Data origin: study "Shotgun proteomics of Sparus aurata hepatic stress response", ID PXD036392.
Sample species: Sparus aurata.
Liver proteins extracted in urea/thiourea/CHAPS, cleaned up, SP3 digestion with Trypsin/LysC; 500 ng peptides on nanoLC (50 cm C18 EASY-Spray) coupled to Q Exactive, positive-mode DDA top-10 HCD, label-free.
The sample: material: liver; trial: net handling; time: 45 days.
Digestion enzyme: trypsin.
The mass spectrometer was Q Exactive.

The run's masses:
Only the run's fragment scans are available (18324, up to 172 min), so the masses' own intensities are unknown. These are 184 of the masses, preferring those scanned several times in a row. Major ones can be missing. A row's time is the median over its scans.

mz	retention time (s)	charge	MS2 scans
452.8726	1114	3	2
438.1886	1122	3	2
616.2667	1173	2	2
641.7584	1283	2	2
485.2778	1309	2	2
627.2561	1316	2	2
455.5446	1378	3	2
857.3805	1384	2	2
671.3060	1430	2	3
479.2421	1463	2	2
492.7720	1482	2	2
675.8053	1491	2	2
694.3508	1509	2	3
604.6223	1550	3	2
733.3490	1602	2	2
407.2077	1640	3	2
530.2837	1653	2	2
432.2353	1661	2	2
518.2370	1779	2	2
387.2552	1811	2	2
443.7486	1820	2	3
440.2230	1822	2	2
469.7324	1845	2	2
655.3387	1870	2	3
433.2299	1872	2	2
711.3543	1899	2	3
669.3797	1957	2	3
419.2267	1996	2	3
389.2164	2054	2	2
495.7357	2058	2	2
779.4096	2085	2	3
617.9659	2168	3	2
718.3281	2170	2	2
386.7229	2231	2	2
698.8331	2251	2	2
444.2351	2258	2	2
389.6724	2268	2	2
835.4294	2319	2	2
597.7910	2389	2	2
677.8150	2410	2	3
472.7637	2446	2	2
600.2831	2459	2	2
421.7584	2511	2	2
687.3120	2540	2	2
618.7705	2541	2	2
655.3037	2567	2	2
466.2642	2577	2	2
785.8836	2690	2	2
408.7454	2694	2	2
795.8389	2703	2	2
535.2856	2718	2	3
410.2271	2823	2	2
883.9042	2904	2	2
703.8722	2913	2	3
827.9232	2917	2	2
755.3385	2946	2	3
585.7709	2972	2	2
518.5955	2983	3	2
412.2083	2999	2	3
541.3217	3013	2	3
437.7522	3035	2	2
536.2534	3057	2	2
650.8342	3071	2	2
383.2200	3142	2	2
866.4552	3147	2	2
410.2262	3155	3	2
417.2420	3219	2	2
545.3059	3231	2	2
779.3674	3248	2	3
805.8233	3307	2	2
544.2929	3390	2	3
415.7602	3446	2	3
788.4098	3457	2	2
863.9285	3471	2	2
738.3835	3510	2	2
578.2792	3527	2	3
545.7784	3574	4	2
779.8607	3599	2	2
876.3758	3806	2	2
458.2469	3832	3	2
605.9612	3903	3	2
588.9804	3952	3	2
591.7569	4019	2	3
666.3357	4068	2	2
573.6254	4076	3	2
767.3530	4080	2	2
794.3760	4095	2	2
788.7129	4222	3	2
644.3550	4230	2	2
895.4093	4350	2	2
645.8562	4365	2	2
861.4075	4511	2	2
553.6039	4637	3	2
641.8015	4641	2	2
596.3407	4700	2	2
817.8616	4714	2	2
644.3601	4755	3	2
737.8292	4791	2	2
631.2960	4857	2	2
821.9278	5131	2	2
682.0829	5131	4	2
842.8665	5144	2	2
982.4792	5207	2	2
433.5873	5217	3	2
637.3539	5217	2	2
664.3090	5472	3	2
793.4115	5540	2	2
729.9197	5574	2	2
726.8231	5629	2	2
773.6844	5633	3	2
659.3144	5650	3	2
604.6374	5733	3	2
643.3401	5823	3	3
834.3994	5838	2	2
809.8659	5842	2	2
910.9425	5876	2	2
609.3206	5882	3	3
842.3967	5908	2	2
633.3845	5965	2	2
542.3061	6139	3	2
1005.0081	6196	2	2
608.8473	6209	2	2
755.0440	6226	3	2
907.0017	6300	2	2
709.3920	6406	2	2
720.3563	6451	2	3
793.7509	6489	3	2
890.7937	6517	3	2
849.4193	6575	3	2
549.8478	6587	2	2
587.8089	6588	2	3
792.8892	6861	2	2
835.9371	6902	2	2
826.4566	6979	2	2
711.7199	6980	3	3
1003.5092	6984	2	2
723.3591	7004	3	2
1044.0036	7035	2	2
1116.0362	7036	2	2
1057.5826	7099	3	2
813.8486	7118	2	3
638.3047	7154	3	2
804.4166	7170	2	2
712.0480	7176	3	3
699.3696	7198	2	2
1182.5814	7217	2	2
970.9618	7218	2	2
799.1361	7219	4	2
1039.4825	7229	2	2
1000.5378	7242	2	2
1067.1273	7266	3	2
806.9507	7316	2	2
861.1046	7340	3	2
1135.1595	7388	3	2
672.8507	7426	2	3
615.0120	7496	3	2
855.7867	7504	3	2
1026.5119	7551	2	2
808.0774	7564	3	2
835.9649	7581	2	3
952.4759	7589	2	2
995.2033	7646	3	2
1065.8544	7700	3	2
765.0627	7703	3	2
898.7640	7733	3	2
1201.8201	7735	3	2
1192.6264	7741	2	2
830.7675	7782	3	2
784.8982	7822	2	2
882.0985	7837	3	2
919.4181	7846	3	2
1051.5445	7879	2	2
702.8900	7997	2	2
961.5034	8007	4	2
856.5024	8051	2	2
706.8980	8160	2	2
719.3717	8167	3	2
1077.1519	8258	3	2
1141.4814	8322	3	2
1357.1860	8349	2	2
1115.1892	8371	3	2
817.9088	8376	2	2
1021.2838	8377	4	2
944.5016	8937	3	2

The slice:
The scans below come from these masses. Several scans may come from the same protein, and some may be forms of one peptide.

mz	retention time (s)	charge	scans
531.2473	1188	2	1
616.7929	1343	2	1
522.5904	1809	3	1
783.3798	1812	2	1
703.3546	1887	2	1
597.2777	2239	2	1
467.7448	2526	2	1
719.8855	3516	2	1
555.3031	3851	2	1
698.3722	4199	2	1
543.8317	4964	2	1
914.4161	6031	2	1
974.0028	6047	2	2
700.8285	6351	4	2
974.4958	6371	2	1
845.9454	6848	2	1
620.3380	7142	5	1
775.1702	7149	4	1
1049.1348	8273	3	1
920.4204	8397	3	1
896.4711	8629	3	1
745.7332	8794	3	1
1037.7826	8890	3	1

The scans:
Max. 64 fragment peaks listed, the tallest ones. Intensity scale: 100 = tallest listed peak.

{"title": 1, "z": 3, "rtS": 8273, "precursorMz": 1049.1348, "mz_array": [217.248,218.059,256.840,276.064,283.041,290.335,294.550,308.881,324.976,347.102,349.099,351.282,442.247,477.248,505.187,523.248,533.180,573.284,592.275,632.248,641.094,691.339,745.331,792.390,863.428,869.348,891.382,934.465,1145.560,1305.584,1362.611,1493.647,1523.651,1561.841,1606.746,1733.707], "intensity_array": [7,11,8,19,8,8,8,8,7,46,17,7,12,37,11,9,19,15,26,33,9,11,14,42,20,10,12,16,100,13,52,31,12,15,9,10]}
Candidate: C(cam)DAWVINSM(ox)TESGAIMGC(cam)PNAATVDGC(cam)LK at M+1 (0.85)
Fragment matches: internal GC(cam) (218.059) | b2 (276.064) | b3 (347.102) | internal MGC(cam) (349.099) | y4 (477.248) | a4 (505.187) | b4 (533.180) | y11++ (573.284) | y5 (592.275) | b5 (632.248) | y6 (691.339) | b6 (745.331) | y7 (792.390) | y8 (863.428) | y9 (934.465) | y11 (1145.560) | y12 (1305.584) | y13 (1362.611) | y14 (1493.647) | y15 (1606.746)

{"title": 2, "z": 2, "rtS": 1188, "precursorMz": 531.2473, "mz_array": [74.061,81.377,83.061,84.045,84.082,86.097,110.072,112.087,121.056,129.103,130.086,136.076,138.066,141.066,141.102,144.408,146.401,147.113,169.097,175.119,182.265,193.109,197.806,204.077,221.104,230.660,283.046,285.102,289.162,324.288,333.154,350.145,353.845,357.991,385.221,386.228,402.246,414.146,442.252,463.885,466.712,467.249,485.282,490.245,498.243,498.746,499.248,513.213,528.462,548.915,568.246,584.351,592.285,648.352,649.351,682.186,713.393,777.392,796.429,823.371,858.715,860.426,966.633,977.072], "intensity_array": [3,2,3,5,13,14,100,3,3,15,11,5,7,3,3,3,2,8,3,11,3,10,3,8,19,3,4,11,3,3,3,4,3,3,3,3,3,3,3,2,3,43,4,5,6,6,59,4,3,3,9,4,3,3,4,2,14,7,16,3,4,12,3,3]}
Candidate: HM(ox)EVM(ox)INR (0.99)
Fragment matches: immonium E-H2O (84.045) | immonium L/I (86.097) | immonium H (110.072) | immonium R-NH3 (112.087) | y1 (175.119) | b2-CH4SO (221.104) | b2 (285.102) | y2 (289.162) | b3-CH4SO (350.145) | y3-NH3 (385.221) | y3 (402.246) | b3 (414.146) | y4-CH4SO (485.282) | precursor-CH4SO++ (499.248) | b4 (513.213) | y5-CH4SO (584.351) | y5 (648.352) | y6-CH4SO (713.393) | y6 (777.392) | y7-CH4SO (860.426)

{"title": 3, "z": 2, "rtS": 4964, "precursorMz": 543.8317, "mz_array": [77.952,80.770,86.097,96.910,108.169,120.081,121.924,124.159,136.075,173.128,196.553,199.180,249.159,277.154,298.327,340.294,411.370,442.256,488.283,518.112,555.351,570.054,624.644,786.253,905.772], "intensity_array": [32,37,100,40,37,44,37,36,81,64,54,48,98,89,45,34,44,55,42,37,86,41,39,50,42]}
Candidate: YLAIAPPTIK (0.60)
Fragment matches: immonium L/I (86.097) | immonium Y (136.075) | a2 (249.159) | b2 (277.154) | y5 (555.351)

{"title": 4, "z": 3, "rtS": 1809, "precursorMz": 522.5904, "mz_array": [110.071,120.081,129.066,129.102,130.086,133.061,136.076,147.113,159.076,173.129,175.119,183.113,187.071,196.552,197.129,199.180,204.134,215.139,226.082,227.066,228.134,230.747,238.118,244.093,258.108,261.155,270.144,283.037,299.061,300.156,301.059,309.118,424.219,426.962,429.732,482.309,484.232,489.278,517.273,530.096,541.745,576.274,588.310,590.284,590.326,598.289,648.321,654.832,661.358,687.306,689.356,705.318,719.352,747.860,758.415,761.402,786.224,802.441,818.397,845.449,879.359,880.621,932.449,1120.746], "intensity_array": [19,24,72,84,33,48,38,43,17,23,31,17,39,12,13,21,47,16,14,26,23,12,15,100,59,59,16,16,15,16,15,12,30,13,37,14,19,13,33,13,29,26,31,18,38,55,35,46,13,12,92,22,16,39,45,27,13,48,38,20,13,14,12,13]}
Candidate: AGELIDRGDNTYGGK (0.99)
Fragment matches: b2 (129.066) | y1-H2O (129.102) | y1-NH3 (130.086) | immonium Y (136.076) | y1 (147.113) | y2 (204.134) | b3 (258.108) | y3 (261.155) | internal GEL (300.156) | y4 (424.219) | y9++ (484.232) | y10++ (541.745) | y11++ (598.289) | y12++ (654.832) | y13++ (719.352) | y14++ (747.860)

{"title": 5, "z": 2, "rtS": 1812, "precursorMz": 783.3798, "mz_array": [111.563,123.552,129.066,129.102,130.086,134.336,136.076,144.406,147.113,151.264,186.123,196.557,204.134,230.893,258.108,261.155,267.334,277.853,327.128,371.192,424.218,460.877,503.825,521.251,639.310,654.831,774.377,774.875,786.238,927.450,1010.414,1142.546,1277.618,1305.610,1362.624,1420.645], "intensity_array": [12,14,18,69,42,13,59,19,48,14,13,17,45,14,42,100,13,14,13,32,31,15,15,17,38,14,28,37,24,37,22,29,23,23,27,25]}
The same neutral mass as scan 4, at another charge and at about the same time. Shared peaks include that scan's b2, b3, y1, y2, y3, y4 and y12++.
Candidate: AGELIDRGDNTYGGK (0.99)
Fragment matches: b2 (129.066) | y1-H2O (129.102) | y1-NH3 (130.086) | immonium Y (136.076) | y1 (147.113) | y2-H2O (186.123) | y2 (204.134) | b3 (258.108) | y3 (261.155) | b4 (371.192) | y4 (424.218) | b10++ (521.251) | y6 (639.310) | y12++ (654.831) | precursor-H2O++ (774.377) | precursor-NH3++ (774.875) | b9 (927.450) | b11 (1142.546) | a12 (1277.618) | b12 (1305.610) | b13 (1362.624)

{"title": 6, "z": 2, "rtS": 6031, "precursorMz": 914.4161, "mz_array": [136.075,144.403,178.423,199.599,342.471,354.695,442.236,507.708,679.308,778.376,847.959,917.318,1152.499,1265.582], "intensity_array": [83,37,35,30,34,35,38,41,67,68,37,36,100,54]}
Candidate: YGNDLLDMQVGQTDMK (0.90)
Fragment matches: immonium Y (136.075) | y6 (679.308) | y7 (778.376) | y10 (1152.499) | y11 (1265.582)

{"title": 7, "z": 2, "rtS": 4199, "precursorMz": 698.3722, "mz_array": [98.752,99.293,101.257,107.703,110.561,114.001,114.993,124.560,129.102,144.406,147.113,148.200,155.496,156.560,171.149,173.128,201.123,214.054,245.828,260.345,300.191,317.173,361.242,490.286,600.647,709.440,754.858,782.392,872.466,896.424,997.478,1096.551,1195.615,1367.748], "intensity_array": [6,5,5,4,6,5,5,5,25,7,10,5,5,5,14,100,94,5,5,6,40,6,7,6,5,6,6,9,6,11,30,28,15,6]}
Candidate: SIVVTNYEETIK (0.99)
Fragment matches: y1-H2O (129.102) | y1 (147.113) | a2 (173.128) | b2 (201.123) | b3 (300.191) | y3 (361.242) | y4 (490.286) | y6 (782.392) | y7 (896.424) | y8 (997.478) | y9 (1096.551) | y10 (1195.615)

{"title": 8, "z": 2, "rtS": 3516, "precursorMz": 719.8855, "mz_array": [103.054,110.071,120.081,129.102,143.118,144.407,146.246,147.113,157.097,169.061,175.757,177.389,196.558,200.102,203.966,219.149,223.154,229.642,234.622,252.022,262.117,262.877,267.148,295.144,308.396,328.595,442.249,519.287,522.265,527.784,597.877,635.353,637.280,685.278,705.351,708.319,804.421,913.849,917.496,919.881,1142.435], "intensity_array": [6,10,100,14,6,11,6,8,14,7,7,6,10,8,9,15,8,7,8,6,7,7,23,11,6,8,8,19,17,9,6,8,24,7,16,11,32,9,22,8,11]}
Candidate: GVEVHIVADAVSSR (0.90)
Fragment matches: immonium H (110.071) | a2 (129.102) | b2 (157.097) | y5 (519.287) | b5 (522.265) | y10++ (527.784) | b6 (635.353) | y7 (705.351) | y8 (804.421) | y9 (917.496)

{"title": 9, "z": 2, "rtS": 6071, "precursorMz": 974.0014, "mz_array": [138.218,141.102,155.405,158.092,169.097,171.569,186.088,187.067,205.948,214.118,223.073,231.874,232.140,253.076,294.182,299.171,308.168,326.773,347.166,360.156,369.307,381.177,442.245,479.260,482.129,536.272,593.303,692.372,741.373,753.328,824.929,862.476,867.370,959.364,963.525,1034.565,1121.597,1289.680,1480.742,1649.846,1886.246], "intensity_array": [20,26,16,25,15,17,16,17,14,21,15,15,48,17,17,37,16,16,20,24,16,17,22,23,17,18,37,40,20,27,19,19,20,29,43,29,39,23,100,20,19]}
Candidate: IGQPAPDFSATAVVNGQFK (0.99)
Fragment matches: y2 (294.182) | b3 (299.171) | internal PDF (360.156) | internal PAPD (381.177) | y4 (479.260) | y5 (593.303) | y6 (692.372) | y8 (862.476) | y9 (963.525) | y10 (1034.565) | y11 (1121.597) | y14 (1480.742)

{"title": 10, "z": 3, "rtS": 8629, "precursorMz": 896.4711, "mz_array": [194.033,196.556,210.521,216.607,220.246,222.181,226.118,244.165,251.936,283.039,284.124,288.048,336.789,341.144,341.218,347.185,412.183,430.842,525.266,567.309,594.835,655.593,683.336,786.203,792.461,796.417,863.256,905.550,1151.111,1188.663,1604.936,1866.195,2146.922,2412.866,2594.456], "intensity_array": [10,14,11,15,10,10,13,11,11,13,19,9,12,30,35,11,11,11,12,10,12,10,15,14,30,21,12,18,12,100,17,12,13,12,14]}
Candidate: SAMPQDALSALVDSLPADIPKPEPPK (0.90)
Fragment matches: y2 (244.165) | internal PAD (284.124) | internal PQD (341.144) | y3 (341.218) | internal PQDA (412.183) | internal PQDAL (525.266) | y5 (567.309) | y11++ (594.835) | y7 (792.461) | y8 (905.550) | y22++ (1151.111) | y11 (1188.663)

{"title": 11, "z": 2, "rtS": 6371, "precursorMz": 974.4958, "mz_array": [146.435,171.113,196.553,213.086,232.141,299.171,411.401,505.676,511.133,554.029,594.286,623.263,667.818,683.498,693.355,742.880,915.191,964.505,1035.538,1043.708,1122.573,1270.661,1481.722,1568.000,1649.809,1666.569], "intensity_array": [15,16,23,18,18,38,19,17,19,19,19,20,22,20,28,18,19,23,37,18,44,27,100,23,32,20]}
Against scan 9, this peptide measures about 0.99 Da heavier. Recurring here: that scan's b3. Moved by the same mass: scan 9's y5 to 594.286, y6 to 693.355, y9 to 964.505, y10 to 1035.538, y11 to 1122.573.
Candidate: IGQPAPDFSATAVVN(deam)GQFK (0.80)
Fragment matches: b2 (171.113) | internal PD (213.086) | b3 (299.171) | y5 (594.286) | y6 (693.355) | y9 (964.505) | y10 (1035.538) | y11 (1122.573) | y14 (1481.722) | y16 (1649.809)

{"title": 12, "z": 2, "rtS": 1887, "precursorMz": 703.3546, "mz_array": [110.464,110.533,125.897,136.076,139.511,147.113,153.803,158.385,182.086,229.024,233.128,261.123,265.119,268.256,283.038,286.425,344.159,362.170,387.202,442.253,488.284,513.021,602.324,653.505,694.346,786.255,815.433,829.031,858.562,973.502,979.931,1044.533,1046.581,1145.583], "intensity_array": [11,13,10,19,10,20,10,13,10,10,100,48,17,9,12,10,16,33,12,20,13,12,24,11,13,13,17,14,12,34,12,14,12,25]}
Candidate: PYTASANVNNNLK (0.99)
Fragment matches: immonium Y (136.076) | y1 (147.113) | a2 (233.128) | b2 (261.123) | internal YT (265.119) | b3-H2O (344.159) | b3 (362.170) | y4 (488.284) | y5 (602.324) | precursor-H2O++ (694.346) | y7 (815.433) | y9 (973.502) | y10 (1044.533) | y11 (1145.583)

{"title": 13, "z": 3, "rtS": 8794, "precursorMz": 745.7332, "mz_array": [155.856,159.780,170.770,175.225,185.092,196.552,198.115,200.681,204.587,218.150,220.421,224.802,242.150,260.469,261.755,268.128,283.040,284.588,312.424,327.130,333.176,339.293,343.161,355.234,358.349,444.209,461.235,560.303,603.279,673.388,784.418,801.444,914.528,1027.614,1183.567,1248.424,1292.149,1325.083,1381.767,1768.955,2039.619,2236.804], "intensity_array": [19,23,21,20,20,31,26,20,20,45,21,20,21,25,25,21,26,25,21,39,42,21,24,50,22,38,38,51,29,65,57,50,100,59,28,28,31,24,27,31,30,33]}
Candidate: QSGAYLTTTEGVLLQLVQDAK (0.90)
Fragment matches: y2 (218.150) | internal LQ (242.150) | b4-NH3 (327.130) | y3 (333.176) | internal VQD (343.161) | internal LLQ (355.234) | y4-NH3 (444.209) | y4 (461.235) | y5 (560.303) | b6-NH3 (603.279) | y6 (673.388) | y7-NH3 (784.418) | y7 (801.444) | y8 (914.528) | y9 (1027.614)

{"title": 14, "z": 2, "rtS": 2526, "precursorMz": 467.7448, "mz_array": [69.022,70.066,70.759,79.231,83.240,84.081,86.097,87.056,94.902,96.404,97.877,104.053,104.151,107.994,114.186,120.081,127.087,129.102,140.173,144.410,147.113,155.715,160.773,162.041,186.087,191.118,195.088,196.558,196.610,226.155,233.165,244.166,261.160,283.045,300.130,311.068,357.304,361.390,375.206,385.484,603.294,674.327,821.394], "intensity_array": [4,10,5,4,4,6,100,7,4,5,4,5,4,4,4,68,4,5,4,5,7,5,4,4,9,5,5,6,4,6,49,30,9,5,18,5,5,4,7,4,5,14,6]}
Candidate: LFANNMPK (0.99)
Fragment matches: immonium P (70.066) | immonium K-NH3 (84.081) | immonium L/I (86.097) | immonium N (87.056) | immonium M (104.053) | immonium F (120.081) | y1-H2O (129.102) | y1 (147.113) | internal AN (186.087) | y2-H2O (226.155) | a2 (233.165) | y2 (244.166) | b2 (261.160) | internal ANN (300.130) | y3 (375.206) | y5 (603.294) | y6 (674.327) | y7 (821.394)

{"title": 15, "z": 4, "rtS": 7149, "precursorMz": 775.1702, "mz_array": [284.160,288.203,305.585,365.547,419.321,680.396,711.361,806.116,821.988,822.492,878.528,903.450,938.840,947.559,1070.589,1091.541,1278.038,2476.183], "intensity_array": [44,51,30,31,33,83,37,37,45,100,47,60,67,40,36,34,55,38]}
Candidate: SPVPVSDYLSC(cam)HLALVPAHAIVTRPEIR (0.90)
Fragment matches: b3 (284.160) | y2 (288.203) | y12++ (680.396) | y21+++ (806.116) | y15++ (821.988) | y16++ (878.528) | y25+++ (938.840) | y19++ (1070.589)

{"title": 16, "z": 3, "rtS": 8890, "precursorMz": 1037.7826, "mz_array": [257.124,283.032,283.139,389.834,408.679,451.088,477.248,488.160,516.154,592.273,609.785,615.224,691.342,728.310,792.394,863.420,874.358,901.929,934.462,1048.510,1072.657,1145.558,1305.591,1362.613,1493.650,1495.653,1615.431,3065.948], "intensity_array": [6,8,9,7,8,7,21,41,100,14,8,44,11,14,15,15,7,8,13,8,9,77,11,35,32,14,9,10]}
Candidate: C(pyrocam)DAWVINSMTESGAIMGC(cam)PNAATVDGC(cam)LK (0.70)
Fragment matches: internal NAA (257.124) | internal PNA (283.139) | y4 (477.248) | a4 (488.160) | b4 (516.154) | y5 (592.273) | b5 (615.224) | y6 (691.342) | b6 (728.310) | y7 (792.394) | y8 (863.420) | y9 (934.462) | y10 (1048.510) | y11 (1145.558) | y12 (1305.591) | y13 (1362.613) | y14 (1493.650)

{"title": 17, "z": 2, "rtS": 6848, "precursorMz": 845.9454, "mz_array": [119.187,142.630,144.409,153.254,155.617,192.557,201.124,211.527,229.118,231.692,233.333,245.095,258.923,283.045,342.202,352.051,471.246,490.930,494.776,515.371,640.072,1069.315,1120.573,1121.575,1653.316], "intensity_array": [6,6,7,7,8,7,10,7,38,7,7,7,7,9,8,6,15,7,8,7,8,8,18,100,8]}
Candidate: VEIEVPQTC(cam)SFIIR (0.90)
Fragment matches: a2 (201.124) | b2 (229.118) | b3 (342.202) | b4 (471.246) | y9 (1121.575)

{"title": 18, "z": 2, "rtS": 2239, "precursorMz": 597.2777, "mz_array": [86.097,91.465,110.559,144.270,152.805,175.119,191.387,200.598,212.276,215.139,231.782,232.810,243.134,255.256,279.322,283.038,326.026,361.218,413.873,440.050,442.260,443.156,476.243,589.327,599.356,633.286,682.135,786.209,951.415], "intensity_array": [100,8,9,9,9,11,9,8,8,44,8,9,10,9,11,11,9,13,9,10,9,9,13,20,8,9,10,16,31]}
Candidate: IEDSC(cam)IDVSR (0.99)
Fragment matches: immonium L/I (86.097) | y1 (175.119) | a2 (215.139) | b2 (243.134) | y3 (361.218) | y4 (476.243) | y5 (589.327) | y8 (951.415)

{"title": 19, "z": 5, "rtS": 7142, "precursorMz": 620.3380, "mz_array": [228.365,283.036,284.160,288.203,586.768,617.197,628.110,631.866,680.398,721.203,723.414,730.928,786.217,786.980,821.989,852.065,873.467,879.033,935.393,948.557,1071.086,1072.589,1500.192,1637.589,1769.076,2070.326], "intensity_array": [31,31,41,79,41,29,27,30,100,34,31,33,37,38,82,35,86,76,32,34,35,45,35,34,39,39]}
The same neutral mass as scan 15, at another charge and at about the same time. Recurring here: scan 15's b3, y2, y12++ and y15++.
Candidate: SPVPVSDYLSC(cam)HLALVPAHAIVTRPEIR (0.60)
Fragment matches: b3 (284.160) | y2 (288.203) | y11++ (631.866) | y12++ (680.398) | y15++ (821.989) | y23+++ (873.467)

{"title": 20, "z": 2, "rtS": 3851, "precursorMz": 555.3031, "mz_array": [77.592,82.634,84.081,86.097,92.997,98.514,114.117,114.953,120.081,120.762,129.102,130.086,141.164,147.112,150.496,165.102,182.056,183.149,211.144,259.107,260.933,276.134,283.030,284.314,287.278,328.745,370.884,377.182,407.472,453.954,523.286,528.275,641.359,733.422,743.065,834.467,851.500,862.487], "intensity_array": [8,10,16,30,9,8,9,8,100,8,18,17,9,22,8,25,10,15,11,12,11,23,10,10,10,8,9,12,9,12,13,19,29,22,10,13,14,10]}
Candidate: FQTPIYNVK (0.99)
Fragment matches: immonium K-NH3 (84.081) | immonium L/I (86.097) | immonium F (120.081) | y1-H2O (129.102) | y1-NH3 (130.086) | y1 (147.112) | internal PI-CO (183.149) | internal PI (211.144) | b2-NH3 (259.107) | b2 (276.134) | b3 (377.182) | y4 (523.286) | y6 (733.422) | y7 (834.467)

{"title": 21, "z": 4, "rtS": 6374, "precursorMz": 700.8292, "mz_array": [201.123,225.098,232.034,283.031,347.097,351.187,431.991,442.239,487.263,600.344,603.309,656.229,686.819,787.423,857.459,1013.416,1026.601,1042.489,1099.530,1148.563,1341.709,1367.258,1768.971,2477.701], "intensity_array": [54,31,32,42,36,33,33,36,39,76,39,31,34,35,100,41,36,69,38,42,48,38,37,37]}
Candidate: SAGC(cam)EVIGC(cam)SVDSHFSHLAWINTPR (0.90)
Fragment matches: y4 (487.263) | y5 (600.344) | y7 (857.459) | y18++ (1042.489) | y20++ (1148.563) | y11 (1341.709)

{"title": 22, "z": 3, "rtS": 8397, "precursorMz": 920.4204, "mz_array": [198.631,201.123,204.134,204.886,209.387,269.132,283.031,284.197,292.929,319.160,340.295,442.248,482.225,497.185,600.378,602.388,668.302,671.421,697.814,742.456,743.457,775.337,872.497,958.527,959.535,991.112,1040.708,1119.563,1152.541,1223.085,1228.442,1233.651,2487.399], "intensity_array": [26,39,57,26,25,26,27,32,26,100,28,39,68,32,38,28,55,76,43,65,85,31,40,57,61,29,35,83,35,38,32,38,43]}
Candidate: LSYITLDTDDIDPEGNETVWYN(deam)GK (0.90)
Fragment matches: b2 (201.123) | y2 (204.134) | y3 (319.160) | y4 (482.225) | y5 (668.302) | y12++ (697.814)

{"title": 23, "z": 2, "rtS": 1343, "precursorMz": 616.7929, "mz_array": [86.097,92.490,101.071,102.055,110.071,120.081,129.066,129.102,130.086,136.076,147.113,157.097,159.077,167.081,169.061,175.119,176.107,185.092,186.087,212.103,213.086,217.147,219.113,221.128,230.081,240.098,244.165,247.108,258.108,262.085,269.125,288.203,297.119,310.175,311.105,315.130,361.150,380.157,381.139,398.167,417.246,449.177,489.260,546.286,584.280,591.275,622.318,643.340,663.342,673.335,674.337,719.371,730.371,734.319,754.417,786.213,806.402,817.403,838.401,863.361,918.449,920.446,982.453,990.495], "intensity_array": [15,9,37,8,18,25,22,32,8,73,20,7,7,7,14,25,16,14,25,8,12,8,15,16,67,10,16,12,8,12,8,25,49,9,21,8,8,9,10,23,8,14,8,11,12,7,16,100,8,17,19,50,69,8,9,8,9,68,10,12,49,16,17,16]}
Candidate: EGQTSSPEEIR (0.99)
Fragment matches: immonium L/I (86.097) | immonium Q (101.071) | a1 (102.055) | a2 (159.077) | b2-H2O (169.061) | y1 (175.119) | y2 (288.203) | b3-H2O (297.119) | b3 (315.130) | b4-H2O (398.167) | y3 (417.246) | y4 (546.286) | y5 (643.340) | y6 (730.371) | y7 (817.403) | y8 (918.449)

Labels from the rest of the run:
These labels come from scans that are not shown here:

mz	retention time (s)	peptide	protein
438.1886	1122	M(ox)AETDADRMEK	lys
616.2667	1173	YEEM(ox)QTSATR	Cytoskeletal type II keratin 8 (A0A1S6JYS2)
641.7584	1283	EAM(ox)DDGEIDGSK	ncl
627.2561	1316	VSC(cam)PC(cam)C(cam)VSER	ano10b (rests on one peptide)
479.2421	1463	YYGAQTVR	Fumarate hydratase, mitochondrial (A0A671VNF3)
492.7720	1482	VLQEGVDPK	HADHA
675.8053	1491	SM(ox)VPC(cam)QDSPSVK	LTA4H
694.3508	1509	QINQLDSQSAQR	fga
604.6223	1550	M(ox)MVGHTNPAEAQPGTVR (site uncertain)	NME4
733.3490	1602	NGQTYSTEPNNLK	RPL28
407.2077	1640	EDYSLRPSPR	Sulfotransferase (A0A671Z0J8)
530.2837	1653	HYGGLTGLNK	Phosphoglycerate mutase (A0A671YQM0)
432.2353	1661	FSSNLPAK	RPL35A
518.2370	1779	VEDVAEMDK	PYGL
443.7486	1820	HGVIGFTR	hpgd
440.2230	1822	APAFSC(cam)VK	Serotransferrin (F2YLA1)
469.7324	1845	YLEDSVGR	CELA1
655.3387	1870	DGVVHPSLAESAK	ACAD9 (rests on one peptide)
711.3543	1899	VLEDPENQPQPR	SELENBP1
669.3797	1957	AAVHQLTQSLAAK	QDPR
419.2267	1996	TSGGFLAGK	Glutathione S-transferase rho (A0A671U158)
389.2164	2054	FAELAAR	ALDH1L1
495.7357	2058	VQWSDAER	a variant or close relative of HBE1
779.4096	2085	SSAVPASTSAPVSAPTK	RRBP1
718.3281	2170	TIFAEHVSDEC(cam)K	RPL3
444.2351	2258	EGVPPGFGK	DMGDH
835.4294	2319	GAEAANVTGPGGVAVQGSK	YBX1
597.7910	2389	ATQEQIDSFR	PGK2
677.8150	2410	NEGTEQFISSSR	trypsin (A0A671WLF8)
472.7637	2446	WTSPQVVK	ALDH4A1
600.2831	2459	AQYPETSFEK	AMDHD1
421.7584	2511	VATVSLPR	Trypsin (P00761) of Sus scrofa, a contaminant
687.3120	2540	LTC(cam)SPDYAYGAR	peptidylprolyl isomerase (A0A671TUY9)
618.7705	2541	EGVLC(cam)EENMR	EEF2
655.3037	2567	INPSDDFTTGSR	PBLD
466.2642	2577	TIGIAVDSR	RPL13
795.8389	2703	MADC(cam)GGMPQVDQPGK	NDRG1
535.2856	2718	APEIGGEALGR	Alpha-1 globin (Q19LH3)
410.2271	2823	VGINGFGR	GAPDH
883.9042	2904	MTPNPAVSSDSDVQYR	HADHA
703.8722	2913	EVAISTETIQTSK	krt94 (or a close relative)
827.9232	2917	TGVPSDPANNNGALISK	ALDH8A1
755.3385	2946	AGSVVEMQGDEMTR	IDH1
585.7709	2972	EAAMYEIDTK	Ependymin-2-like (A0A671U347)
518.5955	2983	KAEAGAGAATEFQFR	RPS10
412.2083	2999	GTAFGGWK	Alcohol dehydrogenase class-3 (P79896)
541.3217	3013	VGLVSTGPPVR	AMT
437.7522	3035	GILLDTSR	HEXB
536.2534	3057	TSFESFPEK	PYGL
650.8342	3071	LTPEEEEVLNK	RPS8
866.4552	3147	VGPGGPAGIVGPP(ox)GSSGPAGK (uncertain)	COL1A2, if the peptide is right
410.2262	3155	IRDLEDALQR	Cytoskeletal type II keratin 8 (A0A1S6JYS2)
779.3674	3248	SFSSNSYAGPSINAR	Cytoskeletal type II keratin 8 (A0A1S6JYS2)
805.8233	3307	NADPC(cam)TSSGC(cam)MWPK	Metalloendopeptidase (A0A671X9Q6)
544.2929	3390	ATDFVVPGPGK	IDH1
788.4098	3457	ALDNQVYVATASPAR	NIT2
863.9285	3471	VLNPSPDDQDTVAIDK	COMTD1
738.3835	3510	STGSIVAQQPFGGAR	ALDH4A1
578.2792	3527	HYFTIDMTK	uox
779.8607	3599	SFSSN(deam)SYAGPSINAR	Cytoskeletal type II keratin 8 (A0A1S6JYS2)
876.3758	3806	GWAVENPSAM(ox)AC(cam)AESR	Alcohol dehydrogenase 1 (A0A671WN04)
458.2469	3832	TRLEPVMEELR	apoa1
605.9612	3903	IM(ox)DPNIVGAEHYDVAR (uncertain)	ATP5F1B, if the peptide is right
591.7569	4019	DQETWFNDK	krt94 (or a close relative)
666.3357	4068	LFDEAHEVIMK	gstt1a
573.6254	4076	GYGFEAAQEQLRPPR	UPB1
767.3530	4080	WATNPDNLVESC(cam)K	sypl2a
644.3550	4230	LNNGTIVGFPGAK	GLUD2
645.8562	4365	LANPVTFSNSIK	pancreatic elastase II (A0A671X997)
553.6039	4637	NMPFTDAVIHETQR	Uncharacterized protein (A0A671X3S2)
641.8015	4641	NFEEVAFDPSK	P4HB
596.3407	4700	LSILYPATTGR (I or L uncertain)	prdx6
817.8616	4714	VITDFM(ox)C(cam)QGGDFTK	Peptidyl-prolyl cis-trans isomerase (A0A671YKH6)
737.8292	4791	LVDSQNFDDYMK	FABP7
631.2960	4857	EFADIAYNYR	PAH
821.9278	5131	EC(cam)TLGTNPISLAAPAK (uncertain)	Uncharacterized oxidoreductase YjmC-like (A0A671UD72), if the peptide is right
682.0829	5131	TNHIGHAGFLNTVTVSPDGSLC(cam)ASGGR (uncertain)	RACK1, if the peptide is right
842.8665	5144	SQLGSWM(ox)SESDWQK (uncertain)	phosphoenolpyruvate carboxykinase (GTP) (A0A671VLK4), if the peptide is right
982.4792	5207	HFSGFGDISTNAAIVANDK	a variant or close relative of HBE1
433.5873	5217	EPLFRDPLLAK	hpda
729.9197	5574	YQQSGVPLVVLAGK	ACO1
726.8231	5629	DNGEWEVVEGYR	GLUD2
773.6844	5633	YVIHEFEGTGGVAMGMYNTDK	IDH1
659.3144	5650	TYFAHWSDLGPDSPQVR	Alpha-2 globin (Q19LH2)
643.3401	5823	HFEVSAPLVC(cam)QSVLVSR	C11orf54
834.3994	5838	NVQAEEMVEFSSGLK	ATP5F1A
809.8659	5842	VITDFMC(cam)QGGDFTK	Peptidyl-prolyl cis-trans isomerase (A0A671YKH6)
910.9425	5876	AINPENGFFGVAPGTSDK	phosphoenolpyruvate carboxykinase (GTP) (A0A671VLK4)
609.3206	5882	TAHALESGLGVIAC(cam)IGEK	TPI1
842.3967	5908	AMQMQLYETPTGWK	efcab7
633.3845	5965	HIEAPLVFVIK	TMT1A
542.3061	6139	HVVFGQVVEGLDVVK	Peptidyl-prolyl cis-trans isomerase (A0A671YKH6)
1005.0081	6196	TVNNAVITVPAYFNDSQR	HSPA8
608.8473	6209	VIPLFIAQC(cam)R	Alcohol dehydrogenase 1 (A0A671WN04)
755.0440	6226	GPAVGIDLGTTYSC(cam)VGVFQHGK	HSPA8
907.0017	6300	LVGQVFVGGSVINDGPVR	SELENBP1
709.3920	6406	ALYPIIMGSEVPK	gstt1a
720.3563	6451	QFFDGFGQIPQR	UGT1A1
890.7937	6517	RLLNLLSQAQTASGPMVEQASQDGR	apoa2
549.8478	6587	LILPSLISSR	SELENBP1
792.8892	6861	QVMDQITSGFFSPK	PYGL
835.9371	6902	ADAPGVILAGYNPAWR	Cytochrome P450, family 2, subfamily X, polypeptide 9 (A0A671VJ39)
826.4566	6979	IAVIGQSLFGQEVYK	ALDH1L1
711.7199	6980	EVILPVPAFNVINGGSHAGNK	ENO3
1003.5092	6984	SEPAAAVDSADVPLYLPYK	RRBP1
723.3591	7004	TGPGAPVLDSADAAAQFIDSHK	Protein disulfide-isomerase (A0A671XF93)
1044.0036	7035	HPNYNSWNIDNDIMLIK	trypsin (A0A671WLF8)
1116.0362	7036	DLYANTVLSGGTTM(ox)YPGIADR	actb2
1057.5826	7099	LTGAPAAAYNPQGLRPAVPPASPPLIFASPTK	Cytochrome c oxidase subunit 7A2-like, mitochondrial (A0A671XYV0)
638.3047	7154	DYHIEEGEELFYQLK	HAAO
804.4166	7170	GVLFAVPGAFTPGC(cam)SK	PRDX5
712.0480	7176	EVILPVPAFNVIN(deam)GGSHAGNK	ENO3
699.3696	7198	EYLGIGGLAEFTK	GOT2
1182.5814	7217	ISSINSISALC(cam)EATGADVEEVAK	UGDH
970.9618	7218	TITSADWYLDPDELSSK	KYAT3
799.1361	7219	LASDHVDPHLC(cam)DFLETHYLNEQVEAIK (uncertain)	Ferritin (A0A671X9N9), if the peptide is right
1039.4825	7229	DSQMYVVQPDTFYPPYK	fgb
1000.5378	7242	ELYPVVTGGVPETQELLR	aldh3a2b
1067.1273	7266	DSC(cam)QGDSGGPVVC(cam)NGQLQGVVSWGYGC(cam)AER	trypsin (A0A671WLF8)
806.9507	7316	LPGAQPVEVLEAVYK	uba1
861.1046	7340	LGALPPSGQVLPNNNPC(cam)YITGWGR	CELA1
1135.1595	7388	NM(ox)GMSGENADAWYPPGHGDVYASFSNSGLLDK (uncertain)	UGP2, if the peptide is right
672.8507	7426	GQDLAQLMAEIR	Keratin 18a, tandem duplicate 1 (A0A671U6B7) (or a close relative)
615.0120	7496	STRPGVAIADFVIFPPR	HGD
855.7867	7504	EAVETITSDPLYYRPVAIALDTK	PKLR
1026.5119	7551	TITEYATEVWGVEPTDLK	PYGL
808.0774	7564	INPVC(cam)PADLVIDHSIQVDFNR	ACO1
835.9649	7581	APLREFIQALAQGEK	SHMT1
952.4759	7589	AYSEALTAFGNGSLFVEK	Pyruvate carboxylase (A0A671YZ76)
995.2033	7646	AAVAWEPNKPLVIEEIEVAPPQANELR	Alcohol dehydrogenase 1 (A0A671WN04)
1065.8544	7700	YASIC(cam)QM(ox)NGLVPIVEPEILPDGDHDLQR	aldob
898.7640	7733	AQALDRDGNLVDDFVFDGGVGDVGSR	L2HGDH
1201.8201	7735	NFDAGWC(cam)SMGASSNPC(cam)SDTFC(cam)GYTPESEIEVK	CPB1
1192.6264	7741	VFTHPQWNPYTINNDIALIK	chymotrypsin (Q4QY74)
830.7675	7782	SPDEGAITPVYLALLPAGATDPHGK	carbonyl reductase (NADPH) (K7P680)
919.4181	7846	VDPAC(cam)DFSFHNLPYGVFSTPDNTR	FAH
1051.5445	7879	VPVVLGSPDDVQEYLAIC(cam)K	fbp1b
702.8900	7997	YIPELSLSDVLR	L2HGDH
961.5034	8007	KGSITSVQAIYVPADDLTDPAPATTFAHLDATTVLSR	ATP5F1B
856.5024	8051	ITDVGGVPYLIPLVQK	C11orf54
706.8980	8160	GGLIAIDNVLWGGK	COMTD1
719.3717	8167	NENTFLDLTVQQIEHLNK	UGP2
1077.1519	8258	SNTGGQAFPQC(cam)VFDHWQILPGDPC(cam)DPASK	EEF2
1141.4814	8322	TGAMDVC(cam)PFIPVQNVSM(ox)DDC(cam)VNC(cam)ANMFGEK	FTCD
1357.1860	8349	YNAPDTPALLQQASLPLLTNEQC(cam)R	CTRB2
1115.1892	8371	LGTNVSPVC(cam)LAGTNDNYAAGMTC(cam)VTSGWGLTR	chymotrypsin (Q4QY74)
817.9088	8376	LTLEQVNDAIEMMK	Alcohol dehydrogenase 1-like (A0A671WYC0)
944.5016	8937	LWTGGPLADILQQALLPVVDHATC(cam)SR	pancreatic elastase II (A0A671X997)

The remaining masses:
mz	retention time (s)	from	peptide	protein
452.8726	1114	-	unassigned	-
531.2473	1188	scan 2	HM(ox)EVM(ox)INR	SCP2
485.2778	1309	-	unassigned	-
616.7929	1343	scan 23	EGQTSSPEEIR	ACSF2
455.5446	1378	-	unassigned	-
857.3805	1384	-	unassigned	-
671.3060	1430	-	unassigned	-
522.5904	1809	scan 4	AGELIDRGDNTYGGK	SCP2
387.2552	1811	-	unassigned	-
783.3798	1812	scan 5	AGELIDRGDNTYGGK	SCP2
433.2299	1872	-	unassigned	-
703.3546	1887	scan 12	PYTASANVNNNLK	apobb.1
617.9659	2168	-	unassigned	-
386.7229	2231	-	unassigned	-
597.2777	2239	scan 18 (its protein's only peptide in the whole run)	IEDSC(cam)IDVSR	Cofilin-1-like (A0A671YQQ7) (rests on one peptide)
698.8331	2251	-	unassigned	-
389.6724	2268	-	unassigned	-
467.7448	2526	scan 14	LFANNMPK	DMGDH
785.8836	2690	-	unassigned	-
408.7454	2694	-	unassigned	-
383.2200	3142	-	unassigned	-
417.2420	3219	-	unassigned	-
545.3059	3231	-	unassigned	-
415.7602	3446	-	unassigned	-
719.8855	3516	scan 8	GVEVHIVADAVSSR	ISOC2
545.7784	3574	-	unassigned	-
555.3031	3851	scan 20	FQTPIYNVK	apobb.1
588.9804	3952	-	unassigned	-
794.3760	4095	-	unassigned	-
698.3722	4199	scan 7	SIVVTNYEETIK	hpda
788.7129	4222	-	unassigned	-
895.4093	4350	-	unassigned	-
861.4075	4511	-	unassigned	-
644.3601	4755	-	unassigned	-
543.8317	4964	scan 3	YLAIAPPTIK (uncertain)	DDB1, if the peptide is right
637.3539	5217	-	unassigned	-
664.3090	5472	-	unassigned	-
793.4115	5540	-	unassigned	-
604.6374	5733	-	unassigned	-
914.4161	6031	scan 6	YGNDLLDMQVGQTDMK	apobb.1
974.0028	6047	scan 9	IGQPAPDFSATAVVNGQFK	prdx2
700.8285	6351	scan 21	SAGC(cam)EVIGC(cam)SVDSHFSHLAWINTPR	prdx2
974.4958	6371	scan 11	IGQPAPDFSATAVVN(deam)GQFK (uncertain)	prdx2, if the peptide is right
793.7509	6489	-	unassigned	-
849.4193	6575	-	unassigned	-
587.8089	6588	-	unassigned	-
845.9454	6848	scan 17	VEIEVPQTC(cam)SFIIR	apobb.1
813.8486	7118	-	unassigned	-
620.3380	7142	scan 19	SPVPVSDYLSC(cam)HLALVPAHAIVTRPEIR (uncertain)	Serotransferrin (F2YLA1), if the peptide is right
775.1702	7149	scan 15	SPVPVSDYLSC(cam)HLALVPAHAIVTRPEIR	Serotransferrin (F2YLA1)
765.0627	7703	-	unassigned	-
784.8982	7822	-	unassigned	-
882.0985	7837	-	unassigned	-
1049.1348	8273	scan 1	C(cam)DAWVINSM(ox)TESGAIMGC(cam)PNAATVDGC(cam)LK at M+1	Serotransferrin (F2YLA1)
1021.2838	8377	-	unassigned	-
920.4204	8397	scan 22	LSYITLDTDDIDPEGNETVWYN(deam)GK	DMGDH
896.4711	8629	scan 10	SAMPQDALSALVDSLPADIPKPEPPK	cast
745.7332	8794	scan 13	QSGAYLTTTEGVLLQLVQDAK	ISOC2
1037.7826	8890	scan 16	C(pyrocam)DAWVINSMTESGAIMGC(cam)PNAATVDGC(cam)LK (uncertain)	Serotransferrin (F2YLA1), if the peptide is right

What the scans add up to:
- Scans 1 and 15: 2 peptides of Serotransferrin (Tf, F2YLA1). These scans cover residues 353-381 and 574-601 of its 691 residues. Scans 16 and 19 may belong here too.
- Scans 2, 4 and 5: 2 peptides of Sterol carrier protein 2 (SCP2, A0A671V0N2). These scans cover residues 163-170 and 347-361 of its 565 residues.
- Scans 6, 12, 17 and 20: 4 peptides of Vitellogenin domain-containing protein (apobb.1, A0A671W882). These scans cover residues 58-71, 1162-1177, 1695-1707 and 2600-2608 of its 3768 residues.
- Scans 8 and 13: 2 peptides of Isochorismatase domain containing 2 (ISOC2, A0A671W7Y1). These scans cover residues 123-136 and 150-170 of its 197 residues.
- Scans 9 and 21: 2 peptides of Peroxiredoxin-1 (prdx2, A0A671XQC7). These scans cover residues 8-26 and 67-91 of its 197 residues. Scan 11 may belong here too.
- Scans 14 and 22: 2 peptides of Dimethylglycine dehydrogenase, mitochondrial (DMGDH, A0A671VKX2). These scans cover residues 559-566 and 777-800 of its 870 residues.